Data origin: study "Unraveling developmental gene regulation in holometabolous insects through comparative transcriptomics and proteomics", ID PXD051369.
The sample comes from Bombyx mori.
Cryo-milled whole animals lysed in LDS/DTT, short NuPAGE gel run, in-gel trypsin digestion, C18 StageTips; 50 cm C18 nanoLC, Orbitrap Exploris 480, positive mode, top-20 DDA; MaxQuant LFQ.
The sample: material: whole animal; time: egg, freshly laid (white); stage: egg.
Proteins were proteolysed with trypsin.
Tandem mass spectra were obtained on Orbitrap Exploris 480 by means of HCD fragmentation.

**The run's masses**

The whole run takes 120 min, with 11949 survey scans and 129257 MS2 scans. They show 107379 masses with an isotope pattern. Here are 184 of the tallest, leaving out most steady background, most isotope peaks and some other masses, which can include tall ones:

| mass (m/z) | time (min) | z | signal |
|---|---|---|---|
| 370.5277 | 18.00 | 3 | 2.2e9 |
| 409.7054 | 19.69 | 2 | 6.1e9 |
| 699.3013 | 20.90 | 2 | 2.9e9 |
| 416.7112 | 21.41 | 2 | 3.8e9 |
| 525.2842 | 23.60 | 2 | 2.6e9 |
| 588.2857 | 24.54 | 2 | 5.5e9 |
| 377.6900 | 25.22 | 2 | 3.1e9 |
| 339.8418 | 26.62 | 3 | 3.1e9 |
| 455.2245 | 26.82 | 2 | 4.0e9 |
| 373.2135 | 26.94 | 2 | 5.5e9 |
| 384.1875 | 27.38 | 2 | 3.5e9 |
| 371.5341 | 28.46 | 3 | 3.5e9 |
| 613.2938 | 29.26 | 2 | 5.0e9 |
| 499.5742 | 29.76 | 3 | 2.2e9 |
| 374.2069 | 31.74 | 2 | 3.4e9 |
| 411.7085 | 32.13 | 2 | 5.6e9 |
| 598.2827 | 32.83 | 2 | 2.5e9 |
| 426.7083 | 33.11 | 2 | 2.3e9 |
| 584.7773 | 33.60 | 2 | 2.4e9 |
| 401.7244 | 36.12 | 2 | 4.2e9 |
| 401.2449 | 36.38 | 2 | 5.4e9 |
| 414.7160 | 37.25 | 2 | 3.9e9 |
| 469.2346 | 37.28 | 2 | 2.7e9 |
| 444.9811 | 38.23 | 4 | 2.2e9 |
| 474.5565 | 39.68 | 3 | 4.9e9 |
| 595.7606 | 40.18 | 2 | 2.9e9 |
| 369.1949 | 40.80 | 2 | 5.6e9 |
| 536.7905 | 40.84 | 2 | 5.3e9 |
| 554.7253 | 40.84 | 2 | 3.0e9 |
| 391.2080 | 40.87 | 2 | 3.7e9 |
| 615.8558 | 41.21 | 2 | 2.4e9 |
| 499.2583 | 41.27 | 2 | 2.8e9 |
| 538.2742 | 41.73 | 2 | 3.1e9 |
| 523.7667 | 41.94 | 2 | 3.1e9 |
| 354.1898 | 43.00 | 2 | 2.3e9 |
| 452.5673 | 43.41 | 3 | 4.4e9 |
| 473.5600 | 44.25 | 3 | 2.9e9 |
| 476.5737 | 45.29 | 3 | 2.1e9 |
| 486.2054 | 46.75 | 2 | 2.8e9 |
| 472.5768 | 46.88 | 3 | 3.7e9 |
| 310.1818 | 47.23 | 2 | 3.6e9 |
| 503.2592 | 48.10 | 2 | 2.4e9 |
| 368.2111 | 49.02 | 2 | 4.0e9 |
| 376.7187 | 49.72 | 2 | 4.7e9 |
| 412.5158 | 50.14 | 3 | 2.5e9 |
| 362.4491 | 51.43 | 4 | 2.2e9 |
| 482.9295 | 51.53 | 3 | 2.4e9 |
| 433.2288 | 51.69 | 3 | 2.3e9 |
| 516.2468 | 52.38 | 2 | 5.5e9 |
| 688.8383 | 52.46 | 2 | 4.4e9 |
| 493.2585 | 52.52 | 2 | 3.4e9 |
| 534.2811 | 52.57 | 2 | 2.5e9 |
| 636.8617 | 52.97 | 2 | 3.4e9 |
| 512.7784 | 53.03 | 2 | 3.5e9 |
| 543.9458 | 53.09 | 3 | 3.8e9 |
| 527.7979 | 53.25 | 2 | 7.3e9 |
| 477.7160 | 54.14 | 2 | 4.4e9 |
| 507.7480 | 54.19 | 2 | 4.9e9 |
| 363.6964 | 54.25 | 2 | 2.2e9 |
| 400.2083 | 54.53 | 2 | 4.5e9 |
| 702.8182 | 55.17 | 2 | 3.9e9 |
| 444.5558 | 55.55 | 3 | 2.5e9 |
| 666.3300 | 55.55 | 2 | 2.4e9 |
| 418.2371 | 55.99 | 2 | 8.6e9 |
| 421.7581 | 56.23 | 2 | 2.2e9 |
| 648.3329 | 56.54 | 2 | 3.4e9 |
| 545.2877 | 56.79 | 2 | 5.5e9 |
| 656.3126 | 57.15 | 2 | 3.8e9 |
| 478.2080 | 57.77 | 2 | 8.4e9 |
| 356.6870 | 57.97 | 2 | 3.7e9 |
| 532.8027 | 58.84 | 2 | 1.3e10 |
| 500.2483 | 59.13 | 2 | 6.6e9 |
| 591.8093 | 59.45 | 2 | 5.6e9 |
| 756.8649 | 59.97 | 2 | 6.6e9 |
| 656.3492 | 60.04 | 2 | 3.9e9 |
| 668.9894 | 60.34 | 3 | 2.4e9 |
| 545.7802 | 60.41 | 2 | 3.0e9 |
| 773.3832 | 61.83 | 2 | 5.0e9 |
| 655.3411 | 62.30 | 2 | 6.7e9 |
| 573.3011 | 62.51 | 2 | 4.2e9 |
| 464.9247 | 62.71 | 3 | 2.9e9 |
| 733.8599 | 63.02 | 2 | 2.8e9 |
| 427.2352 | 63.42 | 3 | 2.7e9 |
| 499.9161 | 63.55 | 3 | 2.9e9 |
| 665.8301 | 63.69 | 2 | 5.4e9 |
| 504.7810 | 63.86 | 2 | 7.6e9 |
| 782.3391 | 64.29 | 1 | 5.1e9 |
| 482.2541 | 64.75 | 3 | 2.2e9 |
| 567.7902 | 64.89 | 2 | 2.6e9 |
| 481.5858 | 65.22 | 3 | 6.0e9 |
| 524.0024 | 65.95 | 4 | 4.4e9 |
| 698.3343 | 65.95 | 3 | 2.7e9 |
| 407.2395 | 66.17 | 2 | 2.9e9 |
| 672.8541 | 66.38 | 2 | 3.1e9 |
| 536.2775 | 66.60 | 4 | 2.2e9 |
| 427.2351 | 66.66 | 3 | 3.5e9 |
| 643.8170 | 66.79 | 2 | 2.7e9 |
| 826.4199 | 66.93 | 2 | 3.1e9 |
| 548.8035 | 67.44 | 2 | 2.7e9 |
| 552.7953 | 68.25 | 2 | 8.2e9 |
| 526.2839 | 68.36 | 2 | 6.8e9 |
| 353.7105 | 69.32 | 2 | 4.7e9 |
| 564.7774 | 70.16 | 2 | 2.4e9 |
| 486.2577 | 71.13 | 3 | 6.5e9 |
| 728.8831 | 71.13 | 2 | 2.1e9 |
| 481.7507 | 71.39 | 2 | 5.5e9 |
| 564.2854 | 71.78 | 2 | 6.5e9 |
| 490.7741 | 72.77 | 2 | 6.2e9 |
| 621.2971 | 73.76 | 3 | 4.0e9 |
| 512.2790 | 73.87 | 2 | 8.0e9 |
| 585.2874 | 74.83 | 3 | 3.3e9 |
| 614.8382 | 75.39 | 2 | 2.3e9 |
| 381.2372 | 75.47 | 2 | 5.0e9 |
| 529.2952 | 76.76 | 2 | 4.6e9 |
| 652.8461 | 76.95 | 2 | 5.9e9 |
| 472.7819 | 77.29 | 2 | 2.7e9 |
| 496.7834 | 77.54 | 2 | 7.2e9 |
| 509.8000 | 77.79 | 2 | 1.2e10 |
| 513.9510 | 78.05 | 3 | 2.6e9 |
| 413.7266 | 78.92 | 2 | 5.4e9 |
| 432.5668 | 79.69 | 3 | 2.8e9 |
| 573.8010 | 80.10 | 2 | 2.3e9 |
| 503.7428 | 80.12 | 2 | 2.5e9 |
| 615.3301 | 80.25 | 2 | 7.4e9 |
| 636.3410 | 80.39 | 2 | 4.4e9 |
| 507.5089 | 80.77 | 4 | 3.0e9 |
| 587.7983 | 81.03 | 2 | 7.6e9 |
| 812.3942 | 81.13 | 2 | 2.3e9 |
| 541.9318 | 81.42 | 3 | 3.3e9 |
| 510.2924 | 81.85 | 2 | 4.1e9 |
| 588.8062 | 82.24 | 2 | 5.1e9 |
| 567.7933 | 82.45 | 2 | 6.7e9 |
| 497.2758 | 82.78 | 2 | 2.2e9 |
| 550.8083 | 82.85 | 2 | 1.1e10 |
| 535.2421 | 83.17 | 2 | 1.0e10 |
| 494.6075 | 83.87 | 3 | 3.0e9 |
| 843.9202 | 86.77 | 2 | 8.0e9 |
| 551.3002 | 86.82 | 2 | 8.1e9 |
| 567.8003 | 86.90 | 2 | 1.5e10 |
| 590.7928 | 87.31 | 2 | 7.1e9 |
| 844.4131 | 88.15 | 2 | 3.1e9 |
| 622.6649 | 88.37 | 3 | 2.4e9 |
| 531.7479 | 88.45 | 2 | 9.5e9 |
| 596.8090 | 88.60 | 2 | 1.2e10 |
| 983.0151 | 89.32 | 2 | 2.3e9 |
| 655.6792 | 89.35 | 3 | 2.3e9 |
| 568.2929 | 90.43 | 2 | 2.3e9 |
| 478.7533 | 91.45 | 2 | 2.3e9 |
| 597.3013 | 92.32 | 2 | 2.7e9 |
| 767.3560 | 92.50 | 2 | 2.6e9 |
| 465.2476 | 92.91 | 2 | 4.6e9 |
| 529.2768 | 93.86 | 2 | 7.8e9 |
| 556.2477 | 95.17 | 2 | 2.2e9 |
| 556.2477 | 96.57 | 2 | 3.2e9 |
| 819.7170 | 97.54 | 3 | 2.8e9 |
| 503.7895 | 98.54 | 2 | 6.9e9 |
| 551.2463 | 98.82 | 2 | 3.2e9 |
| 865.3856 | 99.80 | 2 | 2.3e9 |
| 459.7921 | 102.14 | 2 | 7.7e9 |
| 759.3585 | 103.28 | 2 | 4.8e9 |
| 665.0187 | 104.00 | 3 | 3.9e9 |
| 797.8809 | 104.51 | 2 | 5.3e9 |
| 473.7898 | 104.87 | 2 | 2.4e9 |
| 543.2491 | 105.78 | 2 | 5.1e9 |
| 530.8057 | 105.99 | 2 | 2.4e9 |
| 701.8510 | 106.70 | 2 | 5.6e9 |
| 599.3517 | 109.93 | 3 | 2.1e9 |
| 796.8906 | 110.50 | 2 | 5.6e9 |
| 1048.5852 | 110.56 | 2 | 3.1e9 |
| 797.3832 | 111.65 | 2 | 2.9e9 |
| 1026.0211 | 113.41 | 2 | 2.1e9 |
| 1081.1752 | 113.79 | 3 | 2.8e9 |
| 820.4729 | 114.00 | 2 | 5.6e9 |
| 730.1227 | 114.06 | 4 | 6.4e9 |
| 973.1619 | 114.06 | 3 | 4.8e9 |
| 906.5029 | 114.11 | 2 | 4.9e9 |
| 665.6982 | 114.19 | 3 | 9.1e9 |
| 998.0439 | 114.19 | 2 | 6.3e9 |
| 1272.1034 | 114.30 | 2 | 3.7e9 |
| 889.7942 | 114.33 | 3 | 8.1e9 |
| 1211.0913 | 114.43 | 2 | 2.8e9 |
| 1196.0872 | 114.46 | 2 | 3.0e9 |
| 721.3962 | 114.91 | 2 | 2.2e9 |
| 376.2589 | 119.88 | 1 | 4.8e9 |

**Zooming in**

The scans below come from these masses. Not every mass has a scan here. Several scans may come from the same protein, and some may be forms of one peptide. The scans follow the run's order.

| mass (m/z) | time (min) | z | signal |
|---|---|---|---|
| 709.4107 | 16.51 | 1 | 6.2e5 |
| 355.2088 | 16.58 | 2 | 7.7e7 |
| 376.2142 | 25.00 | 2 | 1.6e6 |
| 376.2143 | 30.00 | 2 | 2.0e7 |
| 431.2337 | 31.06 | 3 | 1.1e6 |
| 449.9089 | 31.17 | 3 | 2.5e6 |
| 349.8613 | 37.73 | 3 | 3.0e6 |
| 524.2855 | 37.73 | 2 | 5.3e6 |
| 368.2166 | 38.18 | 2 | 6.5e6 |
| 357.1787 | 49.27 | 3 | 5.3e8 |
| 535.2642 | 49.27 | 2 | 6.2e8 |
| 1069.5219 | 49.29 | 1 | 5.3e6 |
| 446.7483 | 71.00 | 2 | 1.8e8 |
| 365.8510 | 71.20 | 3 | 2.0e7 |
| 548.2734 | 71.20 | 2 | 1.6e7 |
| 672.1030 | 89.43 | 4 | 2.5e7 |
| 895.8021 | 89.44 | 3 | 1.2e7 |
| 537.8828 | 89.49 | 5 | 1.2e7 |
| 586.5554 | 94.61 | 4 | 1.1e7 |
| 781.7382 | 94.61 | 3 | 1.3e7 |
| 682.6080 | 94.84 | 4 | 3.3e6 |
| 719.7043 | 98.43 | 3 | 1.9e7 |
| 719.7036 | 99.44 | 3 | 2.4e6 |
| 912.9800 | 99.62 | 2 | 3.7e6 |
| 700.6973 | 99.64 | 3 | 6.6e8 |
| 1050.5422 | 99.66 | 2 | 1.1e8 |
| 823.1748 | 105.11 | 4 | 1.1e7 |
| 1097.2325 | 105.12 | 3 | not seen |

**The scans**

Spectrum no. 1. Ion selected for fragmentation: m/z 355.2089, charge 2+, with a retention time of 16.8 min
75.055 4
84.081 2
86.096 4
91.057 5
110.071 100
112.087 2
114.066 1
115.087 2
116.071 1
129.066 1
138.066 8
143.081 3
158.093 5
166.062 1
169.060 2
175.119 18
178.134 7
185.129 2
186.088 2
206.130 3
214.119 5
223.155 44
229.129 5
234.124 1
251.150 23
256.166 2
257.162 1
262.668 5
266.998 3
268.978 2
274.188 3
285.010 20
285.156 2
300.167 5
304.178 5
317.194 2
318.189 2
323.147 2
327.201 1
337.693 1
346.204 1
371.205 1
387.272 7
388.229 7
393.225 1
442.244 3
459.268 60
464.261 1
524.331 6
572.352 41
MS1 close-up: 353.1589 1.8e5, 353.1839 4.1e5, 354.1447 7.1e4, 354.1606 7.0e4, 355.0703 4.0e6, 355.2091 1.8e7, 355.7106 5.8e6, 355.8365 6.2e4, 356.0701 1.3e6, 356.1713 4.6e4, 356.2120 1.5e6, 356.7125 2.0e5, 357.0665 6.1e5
Best match: HLAAAAR, near certain, 99%
Peaks accounted for: {"175.119": "y1", "317.194": "y3", "388.229": "y4", "459.268": "y5", "572.352": "y6", "251.150": "b2", "393.225": "b4", "464.261": "b5", "158.093": "y1-NH3", "229.129": "y2-NH3", "300.167": "y3-NH3", "371.205": "y4-NH3", "442.244": "y5-NH3", "304.178": "b3-H2O", "223.155": "a2", "346.204": "p-H2O 2+", "115.087": "AA-CO internal", "143.081": "AA internal", "185.129": "LA internal", "214.119": "AAA internal", "256.166": "LAA internal", "285.156": "AAAA internal", "327.201": "LAAA internal", "86.096": "immonium L/I", "110.071": "immonium H", "112.087": "immonium R-NH3"}

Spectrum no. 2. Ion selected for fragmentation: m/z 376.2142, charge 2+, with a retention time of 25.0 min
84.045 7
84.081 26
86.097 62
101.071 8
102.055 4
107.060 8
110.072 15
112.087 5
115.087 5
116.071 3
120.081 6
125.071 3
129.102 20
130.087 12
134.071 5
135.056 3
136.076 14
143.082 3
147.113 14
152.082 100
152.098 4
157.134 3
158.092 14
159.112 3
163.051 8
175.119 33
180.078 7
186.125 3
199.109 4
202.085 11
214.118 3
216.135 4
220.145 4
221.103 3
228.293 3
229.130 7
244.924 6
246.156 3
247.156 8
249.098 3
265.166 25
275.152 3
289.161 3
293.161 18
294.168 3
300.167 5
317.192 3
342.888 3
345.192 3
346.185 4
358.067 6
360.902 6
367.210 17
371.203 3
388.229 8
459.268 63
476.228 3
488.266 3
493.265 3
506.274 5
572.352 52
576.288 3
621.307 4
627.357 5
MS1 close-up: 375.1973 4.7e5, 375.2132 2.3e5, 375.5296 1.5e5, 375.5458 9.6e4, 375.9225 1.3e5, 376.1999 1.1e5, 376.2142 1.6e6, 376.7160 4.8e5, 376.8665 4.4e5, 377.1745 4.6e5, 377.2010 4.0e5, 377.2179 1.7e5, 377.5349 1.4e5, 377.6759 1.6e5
Against scan 1, this peptide measures about 42.01 Da heavier. Recurring here: that scan's y1, y3, y4, y5 and y6. Shifted by that mass: that scan's b2 to 293.161, b5 to 506.274.
Best match: (ac)-HLAAAAR, very likely, 85%
Peaks accounted for: {"175.119": "y1", "246.156": "y2", "317.192": "y3", "388.229": "y4", "459.268": "y5", "572.352": "y6", "180.078": "b1", "293.161": "b2", "506.274": "b5", "289.161": "b6 2+", "158.092": "y1-NH3", "229.130": "y2-NH3", "300.167": "y3-NH3", "371.203": "y4-NH3", "275.152": "b2-H2O", "346.185": "b3-H2O", "488.266": "b5-H2O", "152.082": "a1", "265.166": "a2", "367.210": "p-H2O 2+", "115.087": "AA-CO internal", "143.082": "AA internal", "214.118": "AAA internal", "86.097": "immonium L/I", "110.072": "immonium H", "112.087": "immonium R-NH3"}

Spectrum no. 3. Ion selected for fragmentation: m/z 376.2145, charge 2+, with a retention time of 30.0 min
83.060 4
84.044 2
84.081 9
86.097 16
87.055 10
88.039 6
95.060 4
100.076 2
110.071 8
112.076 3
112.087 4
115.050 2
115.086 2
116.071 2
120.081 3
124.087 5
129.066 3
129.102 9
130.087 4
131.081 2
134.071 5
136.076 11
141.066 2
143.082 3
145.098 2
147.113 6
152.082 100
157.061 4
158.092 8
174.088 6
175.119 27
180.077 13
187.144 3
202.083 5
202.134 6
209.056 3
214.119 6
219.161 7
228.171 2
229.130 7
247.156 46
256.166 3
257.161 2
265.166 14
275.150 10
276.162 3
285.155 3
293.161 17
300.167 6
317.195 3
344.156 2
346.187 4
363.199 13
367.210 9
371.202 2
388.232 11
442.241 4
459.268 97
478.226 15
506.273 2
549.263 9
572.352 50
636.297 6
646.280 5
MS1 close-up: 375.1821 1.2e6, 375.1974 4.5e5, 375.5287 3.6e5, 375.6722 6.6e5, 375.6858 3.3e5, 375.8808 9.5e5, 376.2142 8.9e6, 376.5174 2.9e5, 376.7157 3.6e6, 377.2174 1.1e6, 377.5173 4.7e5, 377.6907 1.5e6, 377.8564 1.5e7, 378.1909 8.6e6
Same precursor as scan 2, but 5 min later. The peaks in common include that scan's b1, b2, b5, y1, y3, y4, y5 and y6.
Best match: (ac)-HLAAAAR, very likely, 85%
Peaks accounted for: {"175.119": "y1", "317.195": "y3", "388.232": "y4", "459.268": "y5", "572.352": "y6", "180.077": "b1", "293.161": "b2", "506.273": "b5", "158.092": "y1-NH3", "229.130": "y2-NH3", "300.167": "y3-NH3", "371.202": "y4-NH3", "442.241": "y5-NH3", "275.150": "b2-H2O", "346.187": "b3-H2O", "152.082": "a1", "265.166": "a2", "367.210": "p-H2O 2+", "115.086": "AA-CO internal", "143.082": "AA internal", "214.119": "AAA internal", "256.166": "LAA internal", "285.155": "AAAA internal", "86.097": "immonium L/I", "110.071": "immonium H", "112.087": "immonium R-NH3"}

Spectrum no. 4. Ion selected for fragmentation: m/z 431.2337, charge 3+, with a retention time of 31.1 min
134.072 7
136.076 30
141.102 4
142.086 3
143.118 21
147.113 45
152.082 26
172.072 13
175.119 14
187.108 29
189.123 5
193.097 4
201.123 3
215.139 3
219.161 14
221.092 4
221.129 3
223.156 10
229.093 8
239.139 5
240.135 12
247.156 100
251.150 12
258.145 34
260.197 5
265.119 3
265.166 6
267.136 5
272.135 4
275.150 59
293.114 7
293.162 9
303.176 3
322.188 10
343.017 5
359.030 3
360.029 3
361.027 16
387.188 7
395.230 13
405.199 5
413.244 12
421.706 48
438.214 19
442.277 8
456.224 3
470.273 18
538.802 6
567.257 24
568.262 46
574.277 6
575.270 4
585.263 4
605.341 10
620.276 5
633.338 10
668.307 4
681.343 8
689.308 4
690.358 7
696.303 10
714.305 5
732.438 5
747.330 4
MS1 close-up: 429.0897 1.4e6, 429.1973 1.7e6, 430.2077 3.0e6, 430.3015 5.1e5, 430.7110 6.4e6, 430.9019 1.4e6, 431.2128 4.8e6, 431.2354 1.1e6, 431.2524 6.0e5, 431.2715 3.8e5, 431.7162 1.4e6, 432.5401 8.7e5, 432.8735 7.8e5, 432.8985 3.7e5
Best match: no reliable match

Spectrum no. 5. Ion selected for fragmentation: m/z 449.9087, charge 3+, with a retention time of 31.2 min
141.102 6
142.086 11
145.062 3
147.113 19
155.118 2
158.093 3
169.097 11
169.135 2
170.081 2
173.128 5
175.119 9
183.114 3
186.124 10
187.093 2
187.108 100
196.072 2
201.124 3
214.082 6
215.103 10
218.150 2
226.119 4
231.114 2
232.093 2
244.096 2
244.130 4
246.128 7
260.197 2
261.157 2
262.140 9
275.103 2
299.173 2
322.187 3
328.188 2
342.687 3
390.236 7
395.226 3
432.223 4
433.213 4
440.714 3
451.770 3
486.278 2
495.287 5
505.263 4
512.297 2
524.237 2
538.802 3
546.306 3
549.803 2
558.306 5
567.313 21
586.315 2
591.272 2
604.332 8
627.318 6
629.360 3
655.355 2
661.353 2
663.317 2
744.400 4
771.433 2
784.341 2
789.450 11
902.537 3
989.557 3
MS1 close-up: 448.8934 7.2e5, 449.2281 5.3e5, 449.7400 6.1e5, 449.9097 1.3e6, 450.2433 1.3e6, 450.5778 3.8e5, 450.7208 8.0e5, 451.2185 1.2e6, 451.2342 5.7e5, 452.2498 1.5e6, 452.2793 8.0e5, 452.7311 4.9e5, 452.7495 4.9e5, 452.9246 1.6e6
Best match: DVGSSIK(cam)VDKDK, likely, 75%
Peaks accounted for: {"147.113": "y1", "262.140": "y2", "390.236": "y3", "505.263": "y4", "604.332": "y5", "789.450": "y6", "395.226": "y6 2+", "902.537": "y7", "451.770": "y7 2+", "989.557": "y8", "495.287": "y8 2+", "538.802": "y9 2+", "567.313": "y10 2+", "215.103": "b2", "771.433": "y6-H2O", "486.278": "y8-H2O 2+", "558.306": "y10-H2O 2+", "187.108": "a2", "244.130": "a3", "145.062": "GS internal", "173.128": "SI-CO internal", "183.114": "SI-H2O internal", "201.124": "SI internal", "214.082": "GSS-H2O internal", "232.093": "GSS internal"}

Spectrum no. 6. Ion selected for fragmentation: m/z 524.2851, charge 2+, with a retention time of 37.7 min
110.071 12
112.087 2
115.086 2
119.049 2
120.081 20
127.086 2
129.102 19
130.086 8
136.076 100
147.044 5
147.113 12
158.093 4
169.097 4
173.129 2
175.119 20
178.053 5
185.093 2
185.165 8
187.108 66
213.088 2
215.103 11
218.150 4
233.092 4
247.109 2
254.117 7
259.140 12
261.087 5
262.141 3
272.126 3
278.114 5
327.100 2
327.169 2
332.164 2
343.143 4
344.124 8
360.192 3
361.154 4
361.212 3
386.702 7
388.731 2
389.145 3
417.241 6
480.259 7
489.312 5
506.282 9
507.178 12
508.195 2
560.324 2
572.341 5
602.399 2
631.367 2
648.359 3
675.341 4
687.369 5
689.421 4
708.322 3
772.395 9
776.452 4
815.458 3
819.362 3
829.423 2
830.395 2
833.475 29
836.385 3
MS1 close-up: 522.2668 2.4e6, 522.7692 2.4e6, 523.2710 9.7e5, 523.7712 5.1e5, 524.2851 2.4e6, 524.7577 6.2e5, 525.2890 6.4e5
Best match: DVGSSIKVDK, very likely, 90%
Peaks accounted for: {"147.113": "y1", "262.141": "y2", "361.212": "y3", "489.312": "y4", "602.399": "y5", "689.421": "y6", "776.452": "y7", "388.731": "y7 2+", "833.475": "y8", "417.241": "y8 2+", "215.103": "b2", "272.126": "b3", "687.369": "b7", "129.102": "y1-H2O", "130.086": "y1-NH3", "815.458": "y8-H2O", "254.117": "b3-H2O", "187.108": "a2"}

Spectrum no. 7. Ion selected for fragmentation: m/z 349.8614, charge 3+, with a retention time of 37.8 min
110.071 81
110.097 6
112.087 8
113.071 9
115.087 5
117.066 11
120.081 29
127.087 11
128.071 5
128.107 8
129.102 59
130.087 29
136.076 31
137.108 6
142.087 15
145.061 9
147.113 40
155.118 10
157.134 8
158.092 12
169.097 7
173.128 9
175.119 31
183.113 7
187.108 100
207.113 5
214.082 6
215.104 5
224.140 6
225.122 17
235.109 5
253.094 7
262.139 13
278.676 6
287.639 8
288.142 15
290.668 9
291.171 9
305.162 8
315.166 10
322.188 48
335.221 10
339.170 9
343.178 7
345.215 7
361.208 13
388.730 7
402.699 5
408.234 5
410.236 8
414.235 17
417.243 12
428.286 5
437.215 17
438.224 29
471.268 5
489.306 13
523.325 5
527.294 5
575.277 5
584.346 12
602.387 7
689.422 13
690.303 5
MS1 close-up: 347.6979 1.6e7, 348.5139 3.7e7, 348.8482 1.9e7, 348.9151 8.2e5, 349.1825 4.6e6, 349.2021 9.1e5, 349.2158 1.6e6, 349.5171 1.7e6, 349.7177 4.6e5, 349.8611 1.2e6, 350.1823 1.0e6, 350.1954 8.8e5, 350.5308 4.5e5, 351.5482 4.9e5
Same neutral mass as scan 6, in a different charge state and at about the same time. Shared peaks include that scan's y1, y2, y3, y4, y5, y6, y7 2+ and y8 2+.
Best match: DVGSSIKVDK, near certain, 99%
Peaks accounted for: {"147.113": "y1", "262.139": "y2", "361.208": "y3", "489.306": "y4", "602.387": "y5", "689.422": "y6", "345.215": "y6 2+", "388.730": "y7 2+", "417.243": "y8 2+", "215.104": "b2", "129.102": "y1-H2O", "130.087": "y1-NH3", "408.234": "y8-H2O 2+", "187.108": "a2", "428.286": "SIKV internal"}

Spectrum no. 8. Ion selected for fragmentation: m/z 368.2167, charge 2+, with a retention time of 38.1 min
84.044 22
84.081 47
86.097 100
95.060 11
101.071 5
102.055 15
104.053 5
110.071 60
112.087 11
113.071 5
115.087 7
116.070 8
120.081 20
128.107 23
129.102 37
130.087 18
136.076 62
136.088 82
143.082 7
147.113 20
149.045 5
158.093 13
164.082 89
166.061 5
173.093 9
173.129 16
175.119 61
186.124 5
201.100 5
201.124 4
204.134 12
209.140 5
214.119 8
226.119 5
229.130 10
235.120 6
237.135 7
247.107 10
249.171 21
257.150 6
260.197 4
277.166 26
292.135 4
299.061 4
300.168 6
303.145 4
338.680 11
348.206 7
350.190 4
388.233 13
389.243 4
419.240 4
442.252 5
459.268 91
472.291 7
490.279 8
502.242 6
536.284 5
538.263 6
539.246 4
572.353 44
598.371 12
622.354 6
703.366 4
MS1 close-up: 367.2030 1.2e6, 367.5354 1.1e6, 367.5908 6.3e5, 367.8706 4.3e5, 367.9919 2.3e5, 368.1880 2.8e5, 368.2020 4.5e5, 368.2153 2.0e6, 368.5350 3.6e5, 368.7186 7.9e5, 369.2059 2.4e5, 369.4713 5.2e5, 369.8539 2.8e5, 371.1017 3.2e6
Compared with scan 1, this peptide measures about 26.02 Da heavier. Recurring here: that scan's y1, y4, y5 and y6. Shifted by that mass: scan 1's b2 to 277.166, b4 to 419.240, b5 to 490.279.
Best match: (+26)-HLAAAAR, very likely, 85%
Peaks accounted for: {"175.119": "y1", "388.233": "y4", "459.268": "y5", "572.353": "y6", "164.082": "b1", "277.166": "b2", "348.206": "b3", "419.240": "b4", "490.279": "b5", "158.093": "y1-NH3", "229.130": "y2-NH3", "300.168": "y3-NH3", "136.088": "a1", "249.171": "a2", "115.087": "AA-CO internal", "143.082": "AA internal", "214.119": "AAA internal", "86.097": "immonium L/I", "110.071": "immonium H", "112.087": "immonium R-NH3"}

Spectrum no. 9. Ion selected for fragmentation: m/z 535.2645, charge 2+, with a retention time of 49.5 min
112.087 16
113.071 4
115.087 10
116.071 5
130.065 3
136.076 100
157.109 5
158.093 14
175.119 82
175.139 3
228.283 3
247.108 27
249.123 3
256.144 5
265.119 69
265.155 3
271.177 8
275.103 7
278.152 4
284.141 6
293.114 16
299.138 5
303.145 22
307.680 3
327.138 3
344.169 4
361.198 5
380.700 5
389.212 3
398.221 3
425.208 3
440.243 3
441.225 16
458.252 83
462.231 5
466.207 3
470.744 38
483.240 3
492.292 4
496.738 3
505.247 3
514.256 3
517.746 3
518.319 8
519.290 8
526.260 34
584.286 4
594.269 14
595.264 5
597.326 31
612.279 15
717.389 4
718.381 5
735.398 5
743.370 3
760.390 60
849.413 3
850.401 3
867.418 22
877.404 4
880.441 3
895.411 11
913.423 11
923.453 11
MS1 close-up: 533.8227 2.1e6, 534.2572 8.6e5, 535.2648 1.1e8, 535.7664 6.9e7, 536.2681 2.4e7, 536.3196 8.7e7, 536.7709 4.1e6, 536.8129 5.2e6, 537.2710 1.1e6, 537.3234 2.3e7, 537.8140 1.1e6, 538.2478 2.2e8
Best match: EYYRPWR, near certain, 99%
Peaks accounted for: {"175.119": "y1", "361.198": "y2", "458.252": "y3", "307.680": "y4 2+", "389.212": "y5 2+", "470.744": "y6 2+", "293.114": "b2", "612.279": "b4", "895.411": "b6", "157.109": "y1-H2O", "158.093": "y1-NH3", "344.169": "y2-NH3", "440.243": "y3-H2O", "441.225": "y3-NH3", "597.326": "y4-NH3", "760.390": "y5-NH3", "380.700": "y5-NH3 2+", "923.453": "y6-NH3", "462.231": "y6-NH3 2+", "275.103": "b2-H2O", "594.269": "b4-H2O", "877.404": "b6-H2O", "265.119": "a2", "584.286": "a4", "867.418": "a6", "526.260": "p-H2O 2+", "256.144": "PW-CO internal", "284.141": "PW internal", "112.087": "immonium R-NH3", "136.076": "immonium Y"}

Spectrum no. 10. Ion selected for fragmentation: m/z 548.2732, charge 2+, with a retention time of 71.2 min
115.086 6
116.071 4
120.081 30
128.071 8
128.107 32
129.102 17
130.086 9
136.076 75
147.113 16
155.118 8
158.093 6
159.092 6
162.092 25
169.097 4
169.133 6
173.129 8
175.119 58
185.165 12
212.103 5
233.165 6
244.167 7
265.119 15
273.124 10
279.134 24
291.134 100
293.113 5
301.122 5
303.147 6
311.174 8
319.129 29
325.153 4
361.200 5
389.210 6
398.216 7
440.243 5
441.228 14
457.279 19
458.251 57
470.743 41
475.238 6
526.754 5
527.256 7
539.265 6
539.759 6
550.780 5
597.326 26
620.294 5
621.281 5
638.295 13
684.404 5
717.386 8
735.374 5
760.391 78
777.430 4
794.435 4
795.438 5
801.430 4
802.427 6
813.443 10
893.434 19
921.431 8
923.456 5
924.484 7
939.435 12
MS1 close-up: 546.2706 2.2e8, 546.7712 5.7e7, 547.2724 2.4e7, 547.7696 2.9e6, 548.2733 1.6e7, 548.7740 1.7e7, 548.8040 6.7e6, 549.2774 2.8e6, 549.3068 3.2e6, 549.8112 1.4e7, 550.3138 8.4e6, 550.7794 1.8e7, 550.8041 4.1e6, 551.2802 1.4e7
Relative to scan 9, this peptide measures about 26.02 Da heavier. Shared peaks include scan 9's y1, y2, y3, y5 2+ and y6 2+. Shifted by that mass: that scan's b2 to 319.129, b4 to 638.295, b6 to 921.431.
Best match: (+26)-EYYRPWR, very likely, 90%
Peaks accounted for: {"175.119": "y1", "361.200": "y2", "458.251": "y3", "389.210": "y5 2+", "470.743": "y6 2+", "319.129": "b2", "638.295": "b4", "921.431": "b6", "158.093": "y1-NH3", "440.243": "y3-H2O", "441.228": "y3-NH3", "597.326": "y4-NH3", "760.391": "y5-NH3", "923.456": "y6-NH3", "301.122": "b2-H2O", "128.071": "a1", "291.134": "a2", "893.434": "a6", "539.265": "p-H2O 2+", "539.759": "p-NH3 2+", "136.076": "immonium Y", "159.092": "immonium W"}

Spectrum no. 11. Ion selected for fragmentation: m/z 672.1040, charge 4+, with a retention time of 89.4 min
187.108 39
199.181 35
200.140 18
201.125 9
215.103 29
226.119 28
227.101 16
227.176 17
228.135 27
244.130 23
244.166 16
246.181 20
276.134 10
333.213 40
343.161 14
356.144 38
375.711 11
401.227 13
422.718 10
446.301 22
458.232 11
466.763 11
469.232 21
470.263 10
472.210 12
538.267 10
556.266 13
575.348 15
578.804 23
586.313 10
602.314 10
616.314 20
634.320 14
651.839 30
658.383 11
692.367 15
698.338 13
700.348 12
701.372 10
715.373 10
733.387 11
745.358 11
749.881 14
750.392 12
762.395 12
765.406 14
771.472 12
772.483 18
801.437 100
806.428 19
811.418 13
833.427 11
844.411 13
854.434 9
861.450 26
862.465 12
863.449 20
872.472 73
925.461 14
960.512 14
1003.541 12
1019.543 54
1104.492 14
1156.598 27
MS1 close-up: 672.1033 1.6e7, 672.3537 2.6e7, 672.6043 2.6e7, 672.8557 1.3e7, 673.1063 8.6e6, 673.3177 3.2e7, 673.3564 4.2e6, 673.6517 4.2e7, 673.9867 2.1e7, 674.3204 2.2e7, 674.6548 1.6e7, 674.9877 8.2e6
Best match: VDKDKFQVNLDVQHFAPEEISVK, near certain, 99%
Peaks accounted for: {"246.181": "y2", "333.213": "y3", "446.301": "y4", "575.348": "y5", "801.437": "y7", "401.227": "y7 2+", "872.472": "y8", "1019.543": "y9", "1156.598": "y10", "578.804": "y10 2+", "692.367": "y12 2+", "749.881": "y13 2+", "806.428": "y14 2+", "863.449": "y15 2+", "215.103": "b2", "458.232": "b4", "586.313": "b5", "733.387": "b6", "861.450": "b7", "960.512": "b8", "651.839": "b11 2+", "701.372": "b12 2+", "765.406": "b13 2+", "634.320": "y11-NH3 2+", "854.434": "y15-H2O 2+", "715.373": "b6-H2O", "844.411": "b7-NH3", "422.718": "b7-NH3 2+", "187.108": "a2", "200.140": "QV-CO internal", "201.125": "IS internal", "227.101": "PE internal", "228.135": "QV internal", "244.130": "DK internal", "276.134": "FQ internal", "343.161": "NLD internal", "356.144": "PEE internal", "469.232": "PEEI internal"}

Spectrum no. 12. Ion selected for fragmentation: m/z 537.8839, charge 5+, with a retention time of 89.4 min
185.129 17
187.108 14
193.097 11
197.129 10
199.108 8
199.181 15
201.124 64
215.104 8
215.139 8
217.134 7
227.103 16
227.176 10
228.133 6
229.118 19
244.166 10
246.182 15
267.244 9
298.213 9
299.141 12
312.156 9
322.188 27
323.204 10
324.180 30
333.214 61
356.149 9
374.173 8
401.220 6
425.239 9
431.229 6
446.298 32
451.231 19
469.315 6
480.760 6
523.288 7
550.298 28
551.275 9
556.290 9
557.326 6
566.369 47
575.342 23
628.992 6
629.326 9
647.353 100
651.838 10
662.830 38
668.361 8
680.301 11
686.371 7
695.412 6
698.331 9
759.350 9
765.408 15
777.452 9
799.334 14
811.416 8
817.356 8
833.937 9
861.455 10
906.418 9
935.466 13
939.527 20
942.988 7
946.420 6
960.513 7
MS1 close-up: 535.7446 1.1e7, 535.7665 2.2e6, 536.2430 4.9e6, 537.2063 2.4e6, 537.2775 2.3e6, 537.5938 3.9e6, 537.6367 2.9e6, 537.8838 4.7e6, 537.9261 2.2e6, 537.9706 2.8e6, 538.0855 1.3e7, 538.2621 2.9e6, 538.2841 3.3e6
Same neutral mass as scan 11, at another charge and at about the same time. The peaks in common include that scan's b8, b11 2+, b13 2+, y2, y3, y4, y5 and y7 2+.
Best match: VDKDKFQVNLDVQHFAPEEISVK, near certain, 99%
Peaks accounted for: {"246.182": "y2", "333.214": "y3", "446.298": "y4", "575.342": "y5", "401.220": "y7 2+", "215.104": "b2", "861.455": "b7", "431.229": "b7 2+", "960.513": "b8", "480.760": "b8 2+", "651.838": "b11 2+", "765.408": "b13 2+", "833.937": "b14 2+", "556.290": "b14 3+", "942.988": "b16 2+", "628.992": "b16 3+", "215.139": "y4-NH3 2+", "557.326": "y5-H2O", "686.371": "y6-H2O", "187.108": "a2", "356.149": "PEE internal", "629.326": "b16 3+ M+1"}

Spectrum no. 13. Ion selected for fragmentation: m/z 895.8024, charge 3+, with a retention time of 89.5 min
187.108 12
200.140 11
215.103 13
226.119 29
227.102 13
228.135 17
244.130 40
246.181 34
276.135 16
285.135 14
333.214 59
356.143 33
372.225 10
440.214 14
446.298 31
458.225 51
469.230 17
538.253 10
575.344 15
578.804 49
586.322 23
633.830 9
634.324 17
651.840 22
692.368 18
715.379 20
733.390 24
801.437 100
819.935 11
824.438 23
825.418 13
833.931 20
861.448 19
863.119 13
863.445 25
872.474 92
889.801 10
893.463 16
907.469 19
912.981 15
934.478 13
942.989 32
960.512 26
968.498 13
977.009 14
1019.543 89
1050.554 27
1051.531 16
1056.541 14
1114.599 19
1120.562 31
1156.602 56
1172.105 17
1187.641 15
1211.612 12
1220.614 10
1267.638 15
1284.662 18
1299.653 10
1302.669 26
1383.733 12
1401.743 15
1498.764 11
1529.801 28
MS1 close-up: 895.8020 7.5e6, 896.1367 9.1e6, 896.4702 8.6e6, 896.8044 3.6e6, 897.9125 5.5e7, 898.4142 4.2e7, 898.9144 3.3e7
The same neutral mass as scan 11, at another charge and at about the same time. The peaks in common include scan 11's y5, y7, y8, y9, y10, y10 2+, y12 2+ and y15 2+.
Best match: VDKDKFQVNLDVQHFAPEEISVK, near certain, 99%
Peaks accounted for: {"246.181": "y2", "333.214": "y3", "446.298": "y4", "575.344": "y5", "801.437": "y7", "872.474": "y8", "1019.543": "y9", "1156.602": "y10", "578.804": "y10 2+", "1284.662": "y11", "1383.733": "y12", "692.368": "y12 2+", "1498.764": "y13", "863.445": "y15 2+", "912.981": "y16 2+", "977.009": "y17 2+", "1050.554": "y18 2+", "1114.599": "y19 2+", "1172.105": "y20 2+", "824.438": "y21 3+", "215.103": "b2", "458.225": "b4", "586.322": "b5", "733.390": "b6", "861.448": "b7", "960.512": "b8", "1187.641": "b10", "1302.669": "b11", "651.840": "b11 2+", "1401.743": "b12", "1529.801": "b13", "833.931": "b14 2+", "907.469": "b15 2+", "942.989": "b16 2+", "1120.562": "b19 2+", "1220.614": "b21 2+", "1267.638": "y11-NH3", "633.830": "y11-H2O 2+", "634.324": "y11-NH3 2+", "968.498": "y17-NH3 2+", "440.214": "b4-H2O", "715.379": "b6-H2O", "1056.541": "b9-H2O", "825.418": "b14-NH3 2+", "934.478": "b16-NH3 2+", "1211.612": "b21-H2O 2+", "187.108": "a2", "889.801": "p-H2O 3+", "200.140": "QV-CO internal", "227.102": "PE internal", "228.135": "QV internal", "244.130": "DK internal", "276.135": "FQ internal", "285.135": "HF internal", "356.143": "PEE internal", "372.225": "KDK internal", "469.230": "PEEI internal"}

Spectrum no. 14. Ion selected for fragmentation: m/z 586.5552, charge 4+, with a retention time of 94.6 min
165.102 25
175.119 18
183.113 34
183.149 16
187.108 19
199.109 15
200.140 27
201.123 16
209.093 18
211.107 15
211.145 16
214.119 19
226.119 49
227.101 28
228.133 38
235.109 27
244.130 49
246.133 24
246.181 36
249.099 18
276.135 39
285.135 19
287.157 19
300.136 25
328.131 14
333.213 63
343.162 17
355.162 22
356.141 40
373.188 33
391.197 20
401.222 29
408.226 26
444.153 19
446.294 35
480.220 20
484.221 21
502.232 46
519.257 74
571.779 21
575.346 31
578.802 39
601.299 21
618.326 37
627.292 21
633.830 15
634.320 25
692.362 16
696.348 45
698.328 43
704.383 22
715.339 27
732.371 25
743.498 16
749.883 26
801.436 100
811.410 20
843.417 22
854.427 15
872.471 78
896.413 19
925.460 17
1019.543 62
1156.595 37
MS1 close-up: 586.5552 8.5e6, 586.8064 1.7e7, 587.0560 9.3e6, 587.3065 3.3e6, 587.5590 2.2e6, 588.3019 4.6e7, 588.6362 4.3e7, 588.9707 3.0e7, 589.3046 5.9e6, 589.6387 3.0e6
Compared with scan 12, this peptide measures about 342.19 Da lighter. The peaks in common include that scan's y2, y3, y4, y5 and y7 2+. Shifted by that mass: that scan's b7 to 519.257 (b4 here), b8 to 618.326 (b5 here).
Best match: DKFQVNLDVQHFAPEEISVK, near certain, 99%
Peaks accounted for: {"246.181": "y2", "333.213": "y3", "446.294": "y4", "575.346": "y5", "704.383": "y6", "801.436": "y7", "401.222": "y7 2+", "872.471": "y8", "1019.543": "y9", "1156.595": "y10", "578.802": "y10 2+", "692.362": "y12 2+", "749.883": "y13 2+", "244.130": "b2", "391.197": "b3", "519.257": "b4", "618.326": "b5", "732.371": "b6", "633.830": "y11-H2O 2+", "634.320": "y11-NH3 2+", "854.427": "y15-H2O 2+", "226.119": "b2-H2O", "227.101": "b2-NH3", "373.188": "b3-H2O", "502.232": "b4-NH3", "601.299": "b5-NH3", "715.339": "b6-NH3", "811.410": "b14-H2O 2+", "183.113": "IS-H2O internal", "187.108": "SV internal", "200.140": "QV-CO internal", "201.123": "IS internal", "214.119": "VN internal", "228.133": "QV internal", "276.135": "FQ internal", "285.135": "HF internal", "343.162": "NLD internal", "480.220": "DVQH internal"}

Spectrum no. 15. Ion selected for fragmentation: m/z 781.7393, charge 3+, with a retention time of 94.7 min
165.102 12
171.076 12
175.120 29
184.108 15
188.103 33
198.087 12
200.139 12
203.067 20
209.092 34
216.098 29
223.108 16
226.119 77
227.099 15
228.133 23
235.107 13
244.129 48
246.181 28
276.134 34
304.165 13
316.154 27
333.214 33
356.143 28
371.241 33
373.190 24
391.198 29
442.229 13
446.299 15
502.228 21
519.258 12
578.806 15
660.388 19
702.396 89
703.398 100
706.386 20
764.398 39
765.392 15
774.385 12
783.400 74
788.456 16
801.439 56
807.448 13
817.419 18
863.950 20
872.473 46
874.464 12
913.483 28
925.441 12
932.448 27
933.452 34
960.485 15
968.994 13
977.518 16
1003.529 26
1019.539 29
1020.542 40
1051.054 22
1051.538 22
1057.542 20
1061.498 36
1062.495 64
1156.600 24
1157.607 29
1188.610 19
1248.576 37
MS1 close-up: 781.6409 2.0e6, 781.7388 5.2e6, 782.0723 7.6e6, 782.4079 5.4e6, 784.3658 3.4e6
The same neutral mass as scan 14, at another charge and at about the same time. Recurring here: scan 14's y2, y3, y4, y7, y8, y9, y10 and y10 2+.
Best match: DKFQVNLDVQHFAPEEISVK, near certain, 99%
Peaks accounted for: {"246.181": "y2", "333.214": "y3", "446.299": "y4", "801.439": "y7", "872.473": "y8", "1019.539": "y9", "1156.600": "y10", "578.806": "y10 2+", "244.129": "b2", "391.198": "b3", "519.258": "b4", "960.485": "b8", "226.119": "b2-H2O", "373.190": "b3-H2O", "502.228": "b4-NH3", "356.143": "PEE internal", "442.229": "VNLD internal", "1157.607": "y10 M+1"}

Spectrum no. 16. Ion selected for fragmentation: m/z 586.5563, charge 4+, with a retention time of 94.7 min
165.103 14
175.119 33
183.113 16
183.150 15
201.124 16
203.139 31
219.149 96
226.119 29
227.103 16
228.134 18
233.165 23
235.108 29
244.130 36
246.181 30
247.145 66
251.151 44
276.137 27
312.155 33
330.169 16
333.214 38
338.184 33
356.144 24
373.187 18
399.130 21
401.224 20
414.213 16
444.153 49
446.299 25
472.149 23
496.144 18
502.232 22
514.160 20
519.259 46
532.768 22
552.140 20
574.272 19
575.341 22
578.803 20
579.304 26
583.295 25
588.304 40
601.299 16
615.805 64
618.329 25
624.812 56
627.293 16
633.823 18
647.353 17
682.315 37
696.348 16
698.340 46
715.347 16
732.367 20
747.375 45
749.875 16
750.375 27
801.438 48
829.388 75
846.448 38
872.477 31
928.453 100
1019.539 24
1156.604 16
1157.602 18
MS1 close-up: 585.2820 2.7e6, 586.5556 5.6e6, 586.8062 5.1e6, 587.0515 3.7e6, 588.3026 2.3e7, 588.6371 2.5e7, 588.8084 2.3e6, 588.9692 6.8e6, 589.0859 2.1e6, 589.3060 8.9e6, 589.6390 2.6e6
The same neutral mass as scan 15, at another charge and at about the same time. Recurring here: scan 15's y2, y3, y4, y7, y8, y9, y10 and y10 2+.
Best match: DKFQVNLDVQHFAPEEISVK, near certain, 99%
Peaks accounted for: {"246.181": "y2", "333.214": "y3", "446.299": "y4", "575.341": "y5", "801.438": "y7", "401.224": "y7 2+", "872.477": "y8", "1019.539": "y9", "1156.604": "y10", "578.803": "y10 2+", "749.875": "y13 2+", "244.130": "b2", "519.259": "b4", "618.329": "b5", "732.367": "b6", "633.823": "y11-H2O 2+", "226.119": "b2-H2O", "227.103": "b2-NH3", "373.187": "b3-H2O", "502.232": "b4-NH3", "601.299": "b5-NH3", "715.347": "b6-NH3", "312.155": "EIS-H2O internal", "330.169": "EIS internal", "356.144": "PEE internal", "579.304": "y10 2+ M+1", "750.375": "y13 2+ M+1", "1157.602": "y10 M+1"}

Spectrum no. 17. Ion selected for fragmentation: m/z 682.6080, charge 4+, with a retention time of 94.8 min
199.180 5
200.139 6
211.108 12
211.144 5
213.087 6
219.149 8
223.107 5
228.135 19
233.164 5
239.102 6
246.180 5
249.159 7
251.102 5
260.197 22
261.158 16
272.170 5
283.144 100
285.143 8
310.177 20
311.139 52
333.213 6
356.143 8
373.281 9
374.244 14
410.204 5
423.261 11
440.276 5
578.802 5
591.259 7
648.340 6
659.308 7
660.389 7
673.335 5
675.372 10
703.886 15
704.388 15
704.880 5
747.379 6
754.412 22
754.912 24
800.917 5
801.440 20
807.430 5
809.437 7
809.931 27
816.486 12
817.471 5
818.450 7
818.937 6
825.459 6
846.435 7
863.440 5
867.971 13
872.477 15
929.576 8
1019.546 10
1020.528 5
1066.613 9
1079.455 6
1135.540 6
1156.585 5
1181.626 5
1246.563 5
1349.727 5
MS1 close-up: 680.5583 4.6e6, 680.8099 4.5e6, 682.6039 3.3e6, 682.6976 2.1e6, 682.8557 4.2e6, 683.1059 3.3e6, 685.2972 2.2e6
Best match: (ac)-VDKDKFQVNLDVQHFAPEEISVK, long shot, 25%
Peaks accounted for: {"246.180": "y2", "333.213": "y3", "704.388": "y6", "801.440": "y7", "872.477": "y8", "1019.546": "y9", "1156.585": "y10", "578.802": "y10 2+", "863.440": "y15 2+", "239.102": "b2-H2O", "846.435": "b14-NH3 2+"}

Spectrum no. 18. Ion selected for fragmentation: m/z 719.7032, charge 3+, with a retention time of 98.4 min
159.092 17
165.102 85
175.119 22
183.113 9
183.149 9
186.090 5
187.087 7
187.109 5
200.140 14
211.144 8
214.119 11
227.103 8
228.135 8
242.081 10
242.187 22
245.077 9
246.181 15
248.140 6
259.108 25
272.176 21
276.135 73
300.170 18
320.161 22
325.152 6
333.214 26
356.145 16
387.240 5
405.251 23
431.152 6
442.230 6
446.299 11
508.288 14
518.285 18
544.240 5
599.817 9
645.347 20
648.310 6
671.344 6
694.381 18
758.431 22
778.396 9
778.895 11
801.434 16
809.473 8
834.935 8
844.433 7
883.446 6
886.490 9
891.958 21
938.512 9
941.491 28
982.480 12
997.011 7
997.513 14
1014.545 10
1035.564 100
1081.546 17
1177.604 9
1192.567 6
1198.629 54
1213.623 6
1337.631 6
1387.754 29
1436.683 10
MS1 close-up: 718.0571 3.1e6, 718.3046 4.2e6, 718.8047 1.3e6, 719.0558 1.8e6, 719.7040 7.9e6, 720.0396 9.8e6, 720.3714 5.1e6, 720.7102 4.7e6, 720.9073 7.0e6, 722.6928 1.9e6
Compared with scan 14, this peptide measures about 186.10 Da lighter. Shared peaks include that scan's y2, y3, y4 and y7.
Best match: FQVNLDVQH(cam)FAPEEISVK, likely, 65%
Peaks accounted for: {"246.181": "y2", "333.214": "y3", "446.299": "y4", "801.434": "y7", "1213.623": "y10", "671.344": "y11 2+", "778.396": "y13 2+", "834.935": "y14 2+", "891.958": "y15 2+", "941.491": "y16 2+", "276.135": "b2", "883.446": "y15-NH3 2+", "259.108": "b2-NH3", "248.140": "a2", "356.145": "PEE internal", "442.230": "VNLD internal", "778.895": "y13 2+ M+1"}

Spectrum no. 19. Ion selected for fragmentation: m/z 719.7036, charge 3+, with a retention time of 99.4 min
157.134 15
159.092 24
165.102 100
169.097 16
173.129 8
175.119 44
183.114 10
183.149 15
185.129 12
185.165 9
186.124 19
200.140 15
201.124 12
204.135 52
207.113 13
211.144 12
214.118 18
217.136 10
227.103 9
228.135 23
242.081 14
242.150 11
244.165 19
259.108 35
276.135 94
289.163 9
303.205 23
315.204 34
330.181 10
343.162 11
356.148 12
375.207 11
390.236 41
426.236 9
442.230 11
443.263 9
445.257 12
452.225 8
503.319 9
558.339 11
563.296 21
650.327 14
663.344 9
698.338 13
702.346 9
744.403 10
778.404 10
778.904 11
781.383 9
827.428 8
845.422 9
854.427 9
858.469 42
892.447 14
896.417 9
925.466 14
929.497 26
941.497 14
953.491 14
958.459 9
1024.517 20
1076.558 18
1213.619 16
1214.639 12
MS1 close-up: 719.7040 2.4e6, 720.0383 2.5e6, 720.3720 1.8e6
Best match: no peptide assigned

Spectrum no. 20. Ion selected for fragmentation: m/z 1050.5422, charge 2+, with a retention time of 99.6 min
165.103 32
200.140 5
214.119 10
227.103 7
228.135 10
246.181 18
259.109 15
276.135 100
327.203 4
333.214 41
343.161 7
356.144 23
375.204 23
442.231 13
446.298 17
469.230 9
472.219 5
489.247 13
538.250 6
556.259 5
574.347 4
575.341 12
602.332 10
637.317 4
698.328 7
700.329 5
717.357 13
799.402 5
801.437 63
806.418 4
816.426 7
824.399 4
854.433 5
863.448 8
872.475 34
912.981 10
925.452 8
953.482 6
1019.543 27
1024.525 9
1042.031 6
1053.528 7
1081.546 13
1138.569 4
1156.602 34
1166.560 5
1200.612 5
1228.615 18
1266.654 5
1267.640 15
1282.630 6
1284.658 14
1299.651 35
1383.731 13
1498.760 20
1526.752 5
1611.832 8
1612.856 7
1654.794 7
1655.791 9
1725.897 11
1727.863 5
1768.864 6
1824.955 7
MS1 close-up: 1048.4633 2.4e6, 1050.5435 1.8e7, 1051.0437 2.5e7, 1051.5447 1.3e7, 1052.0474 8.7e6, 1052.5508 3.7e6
Relative to scan 14, this peptide measures about 243.12 Da lighter. The peaks in common include that scan's y2, y3, y4, y5, y7, y8, y9 and y10. Shifted by that mass: that scan's b4 to 276.135 (b2 here), b5 to 375.204 (b3 here), b6 to 489.247 (b4 here).
Best match: FQVNLDVQHFAPEEISVK, near certain, 99%
Peaks accounted for: {"246.181": "y2", "333.214": "y3", "446.298": "y4", "575.341": "y5", "801.437": "y7", "872.475": "y8", "1019.543": "y9", "1156.602": "y10", "1284.658": "y11", "1383.731": "y12", "1498.760": "y13", "1611.832": "y14", "806.418": "y14 2+", "1725.897": "y15", "863.448": "y15 2+", "1824.955": "y16", "912.981": "y16 2+", "276.135": "b2", "375.204": "b3", "489.247": "b4", "602.332": "b5", "717.357": "b6", "816.426": "b7", "1081.546": "b9", "1228.615": "b10", "1299.651": "b11", "1654.794": "b14", "1266.654": "y11-H2O", "1267.640": "y11-NH3", "854.433": "y15-H2O 2+", "259.109": "b2-NH3", "472.219": "b4-NH3", "700.329": "b6-NH3", "799.402": "b7-NH3", "1282.630": "b11-NH3", "1200.612": "a10", "1042.031": "p-NH3 2+", "200.140": "QV-CO internal", "214.119": "VN internal", "227.103": "PE internal", "228.135": "QV internal", "327.203": "VNL internal", "343.161": "NLD internal", "356.144": "PEE internal", "442.231": "VNLD internal", "469.230": "PEEI internal", "556.259": "PEEIS internal", "1655.791": "b14 M+1"}

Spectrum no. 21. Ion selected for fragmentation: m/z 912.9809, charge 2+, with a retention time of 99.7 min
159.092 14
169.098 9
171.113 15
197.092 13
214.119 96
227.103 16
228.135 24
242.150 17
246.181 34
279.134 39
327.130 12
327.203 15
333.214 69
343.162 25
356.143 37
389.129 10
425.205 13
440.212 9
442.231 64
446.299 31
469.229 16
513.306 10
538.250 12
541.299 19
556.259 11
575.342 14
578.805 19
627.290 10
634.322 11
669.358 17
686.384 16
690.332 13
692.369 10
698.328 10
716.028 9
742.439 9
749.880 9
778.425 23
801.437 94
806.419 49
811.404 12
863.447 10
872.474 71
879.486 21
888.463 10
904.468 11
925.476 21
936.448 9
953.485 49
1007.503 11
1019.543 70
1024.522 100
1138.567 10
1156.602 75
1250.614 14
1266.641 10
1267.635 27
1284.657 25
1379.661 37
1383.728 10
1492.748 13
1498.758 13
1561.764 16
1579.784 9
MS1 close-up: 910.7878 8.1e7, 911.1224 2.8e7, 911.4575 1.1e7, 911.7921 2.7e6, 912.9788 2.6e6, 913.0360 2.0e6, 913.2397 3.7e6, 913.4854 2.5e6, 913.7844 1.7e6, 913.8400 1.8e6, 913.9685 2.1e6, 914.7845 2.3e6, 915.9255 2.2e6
Relative to scan 20, this peptide measures about 275.12 Da lighter. The two peak together, so the shorter may have broken off the longer in the ion source. Shared peaks include scan 20's y7, y8, y9, y10, y11, y12, y13 and y15 2+. Moved by the same mass: that scan's b4 to 214.119 (b2 here), b5 to 327.203 (b3 here), b6 to 442.231 (b4 here), b7 to 541.299 (b5 here), b9 to 806.419 (b7 here).
Best match: VNLDVQHFAPEEISVK, near certain, 99%
Peaks accounted for: {"246.181": "y2", "333.214": "y3", "446.299": "y4", "575.342": "y5", "801.437": "y7", "872.474": "y8", "1019.543": "y9", "1156.602": "y10", "578.805": "y10 2+", "1284.657": "y11", "1383.728": "y12", "692.369": "y12 2+", "1498.758": "y13", "749.880": "y13 2+", "863.447": "y15 2+", "214.119": "b2", "327.203": "b3", "442.231": "b4", "541.299": "b5", "669.358": "b6", "806.419": "b7", "953.485": "b8", "1024.522": "b9", "1250.614": "b11", "1379.661": "b12", "690.332": "b12 2+", "1492.748": "b13", "1579.784": "b14", "1266.641": "y11-H2O", "1267.635": "y11-NH3", "634.322": "y11-NH3 2+", "197.092": "b2-NH3", "425.205": "b4-NH3", "1007.503": "b9-NH3", "1561.764": "b14-H2O", "513.306": "a5", "778.425": "a7", "904.468": "p-NH3 2+", "169.098": "AP internal", "227.103": "PE internal", "228.135": "NL internal", "343.162": "NLD internal", "469.229": "PEEI internal", "556.259": "PEEIS internal"}

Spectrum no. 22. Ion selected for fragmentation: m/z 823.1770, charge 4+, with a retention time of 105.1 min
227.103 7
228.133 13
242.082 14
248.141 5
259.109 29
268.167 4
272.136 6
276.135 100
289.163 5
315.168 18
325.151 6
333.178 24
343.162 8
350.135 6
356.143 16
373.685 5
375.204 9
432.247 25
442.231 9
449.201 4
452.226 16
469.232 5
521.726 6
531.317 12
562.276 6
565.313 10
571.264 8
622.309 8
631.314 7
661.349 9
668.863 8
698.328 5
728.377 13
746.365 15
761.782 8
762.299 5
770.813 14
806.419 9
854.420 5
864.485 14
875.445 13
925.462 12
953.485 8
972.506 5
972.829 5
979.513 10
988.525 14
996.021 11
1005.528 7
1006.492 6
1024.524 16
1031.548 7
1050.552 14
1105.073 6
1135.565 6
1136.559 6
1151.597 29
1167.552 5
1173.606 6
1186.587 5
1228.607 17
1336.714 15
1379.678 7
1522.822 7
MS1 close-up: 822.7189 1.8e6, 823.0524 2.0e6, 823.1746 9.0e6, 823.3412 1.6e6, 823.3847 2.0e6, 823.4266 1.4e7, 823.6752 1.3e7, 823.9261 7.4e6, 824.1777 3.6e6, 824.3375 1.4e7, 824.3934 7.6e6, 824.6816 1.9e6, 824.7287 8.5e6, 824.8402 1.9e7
Compared with scan 20, this peptide measures about 1189.61 Da heavier. Shared peaks include scan 20's b2, b3 and b10. Moved by the same mass: that scan's y3 to 1522.822 (y14 here).
Best match: FQVNLDVQHFAPEEISVK(cam)TADGYIVVEGK, very likely, 90%
Peaks accounted for: {"333.178": "y3", "432.247": "y4", "531.317": "y5", "864.485": "y8", "979.513": "y9", "1050.552": "y10", "1151.597": "y11", "1336.714": "y12", "668.863": "y12 2+", "1522.822": "y14", "996.021": "y18 2+", "1031.548": "y19 2+", "1105.073": "y20 2+", "1173.606": "y21 2+", "972.506": "y26 3+", "1005.528": "y27 3+", "276.135": "b2", "375.204": "b3", "1228.607": "b10", "953.485": "b25 3+", "315.168": "y3-H2O", "259.109": "b2-NH3", "1379.678": "b12-NH3", "875.445": "b15-H2O 2+", "248.141": "a2", "227.103": "PE internal", "228.133": "QV internal", "343.162": "NLD internal", "356.143": "PEE internal", "442.231": "VNLD internal", "449.201": "DGYI internal", "469.232": "PEEI internal"}

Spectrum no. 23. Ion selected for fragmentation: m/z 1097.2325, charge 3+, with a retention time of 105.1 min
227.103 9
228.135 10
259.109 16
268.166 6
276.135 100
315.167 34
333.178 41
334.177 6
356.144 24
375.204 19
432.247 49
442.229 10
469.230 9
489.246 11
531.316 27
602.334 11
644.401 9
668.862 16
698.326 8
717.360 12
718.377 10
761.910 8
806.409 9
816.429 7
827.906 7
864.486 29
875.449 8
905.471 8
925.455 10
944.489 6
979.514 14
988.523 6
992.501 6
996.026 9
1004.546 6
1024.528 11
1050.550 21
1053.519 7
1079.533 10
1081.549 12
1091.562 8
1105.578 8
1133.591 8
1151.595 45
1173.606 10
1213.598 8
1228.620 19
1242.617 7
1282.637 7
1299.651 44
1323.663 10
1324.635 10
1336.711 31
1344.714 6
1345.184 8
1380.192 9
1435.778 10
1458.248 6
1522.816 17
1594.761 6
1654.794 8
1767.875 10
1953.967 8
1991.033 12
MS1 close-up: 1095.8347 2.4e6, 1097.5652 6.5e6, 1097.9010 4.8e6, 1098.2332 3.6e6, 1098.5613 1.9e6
Same neutral mass as scan 22, at another charge and at about the same time. The peaks in common include that scan's y9, y10, y11, y12, y12 2+, y14, y18 2+ and y21 2+.
Best match: FQVNLDVQHFAPEEISVK(cam)TADGYIVVEGK, very likely, 90%
Peaks accounted for: {"333.178": "y3", "432.247": "y4", "531.316": "y5", "644.401": "y6", "864.486": "y8", "979.514": "y9", "1050.550": "y10", "1151.595": "y11", "1336.711": "y12", "668.862": "y12 2+", "1435.778": "y13", "1522.816": "y14", "761.910": "y14 2+", "1991.033": "y18", "996.026": "y18 2+", "1173.606": "y21 2+", "1458.248": "y26 2+", "276.135": "b2", "375.204": "b3", "489.246": "b4", "602.334": "b5", "717.360": "b6", "816.429": "b7", "944.489": "b8", "1081.549": "b9", "1228.620": "b10", "1299.651": "b11", "1654.794": "b14", "827.906": "b14 2+", "1767.875": "b15", "1953.967": "b17", "1213.598": "b21 2+", "1323.663": "b23 2+", "1380.192": "b24 2+", "315.167": "y3-H2O", "1133.591": "y11-H2O", "259.109": "b2-NH3", "1282.637": "b11-NH3", "1091.562": "p-NH3 3+", "227.103": "PE internal", "228.135": "QV internal", "334.177": "GYI internal", "356.144": "PEE internal", "442.229": "VNLD internal", "469.230": "PEEI internal"}

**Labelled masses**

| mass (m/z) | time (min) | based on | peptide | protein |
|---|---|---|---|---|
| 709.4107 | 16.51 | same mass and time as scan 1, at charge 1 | HLAAAAR | Hsp20.4 |
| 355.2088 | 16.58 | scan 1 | HLAAAAR | Hsp20.4 |
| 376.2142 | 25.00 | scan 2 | (ac)-HLAAAAR | Hsp20.4 |
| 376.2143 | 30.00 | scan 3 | (ac)-HLAAAAR | Hsp20.4 |
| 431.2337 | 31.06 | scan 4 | unlabelled | - |
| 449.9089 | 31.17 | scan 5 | DVGSSIK(cam)VDKDK (uncertain) | Hsp20.4, if the peptide is right |
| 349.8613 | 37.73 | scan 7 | DVGSSIKVDK | Hsp20.4 |
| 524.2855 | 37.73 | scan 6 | DVGSSIKVDK | Hsp20.4 |
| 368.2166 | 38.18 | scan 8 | (+26)-HLAAAAR | Hsp20.4 |
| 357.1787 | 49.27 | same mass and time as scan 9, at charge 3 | EYYRPWR | Hsp20.4 |
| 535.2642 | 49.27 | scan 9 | EYYRPWR | Hsp20.4 |
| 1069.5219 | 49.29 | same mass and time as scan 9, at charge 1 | EYYRPWR | Hsp20.4 |
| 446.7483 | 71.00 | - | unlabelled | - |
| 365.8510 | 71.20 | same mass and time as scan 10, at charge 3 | (+26)-EYYRPWR | Hsp20.4 |
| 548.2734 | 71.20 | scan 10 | (+26)-EYYRPWR | Hsp20.4 |
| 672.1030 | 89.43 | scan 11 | VDKDKFQVNLDVQHFAPEEISVK | Hsp20.4 |
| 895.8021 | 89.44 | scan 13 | VDKDKFQVNLDVQHFAPEEISVK | Hsp20.4 |
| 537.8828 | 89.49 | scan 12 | VDKDKFQVNLDVQHFAPEEISVK | Hsp20.4 |
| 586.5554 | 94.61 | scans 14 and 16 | DKFQVNLDVQHFAPEEISVK | Hsp20.4 |
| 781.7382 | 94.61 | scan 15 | DKFQVNLDVQHFAPEEISVK | Hsp20.4 |
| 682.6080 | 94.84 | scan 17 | (ac)-VDKDKFQVNLDVQHFAPEEISVK (only a guess) | Hsp20.4, if the peptide is right |
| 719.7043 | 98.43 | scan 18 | FQVNLDVQH(cam)FAPEEISVK (uncertain) | Hsp20.4, if the peptide is right |
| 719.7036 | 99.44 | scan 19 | unlabelled | - |
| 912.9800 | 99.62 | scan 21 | VNLDVQHFAPEEISVK | Hsp20.4 |
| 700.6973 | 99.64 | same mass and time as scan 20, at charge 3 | FQVNLDVQHFAPEEISVK | Hsp20.4 |
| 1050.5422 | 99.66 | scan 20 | FQVNLDVQHFAPEEISVK | Hsp20.4 |
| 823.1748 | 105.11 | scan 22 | FQVNLDVQHFAPEEISVK(cam)TADGYIVVEGK | Hsp20.4 |
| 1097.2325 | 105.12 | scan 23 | FQVNLDVQHFAPEEISVK(cam)TADGYIVVEGK | Hsp20.4 |

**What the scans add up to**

- Scans 1, 2, 3, 6, 7, 8, 9, 10, 11, 12, 13, 14, 15, 16, 20, 21, 22 and 23: 8 peptides of Heat shock protein hsp20.4 (Hsp20.4, Q9GSB6). These scans cover residues 45-99 of its 181 residues. Scans 5, 17 and 18 may belong here too.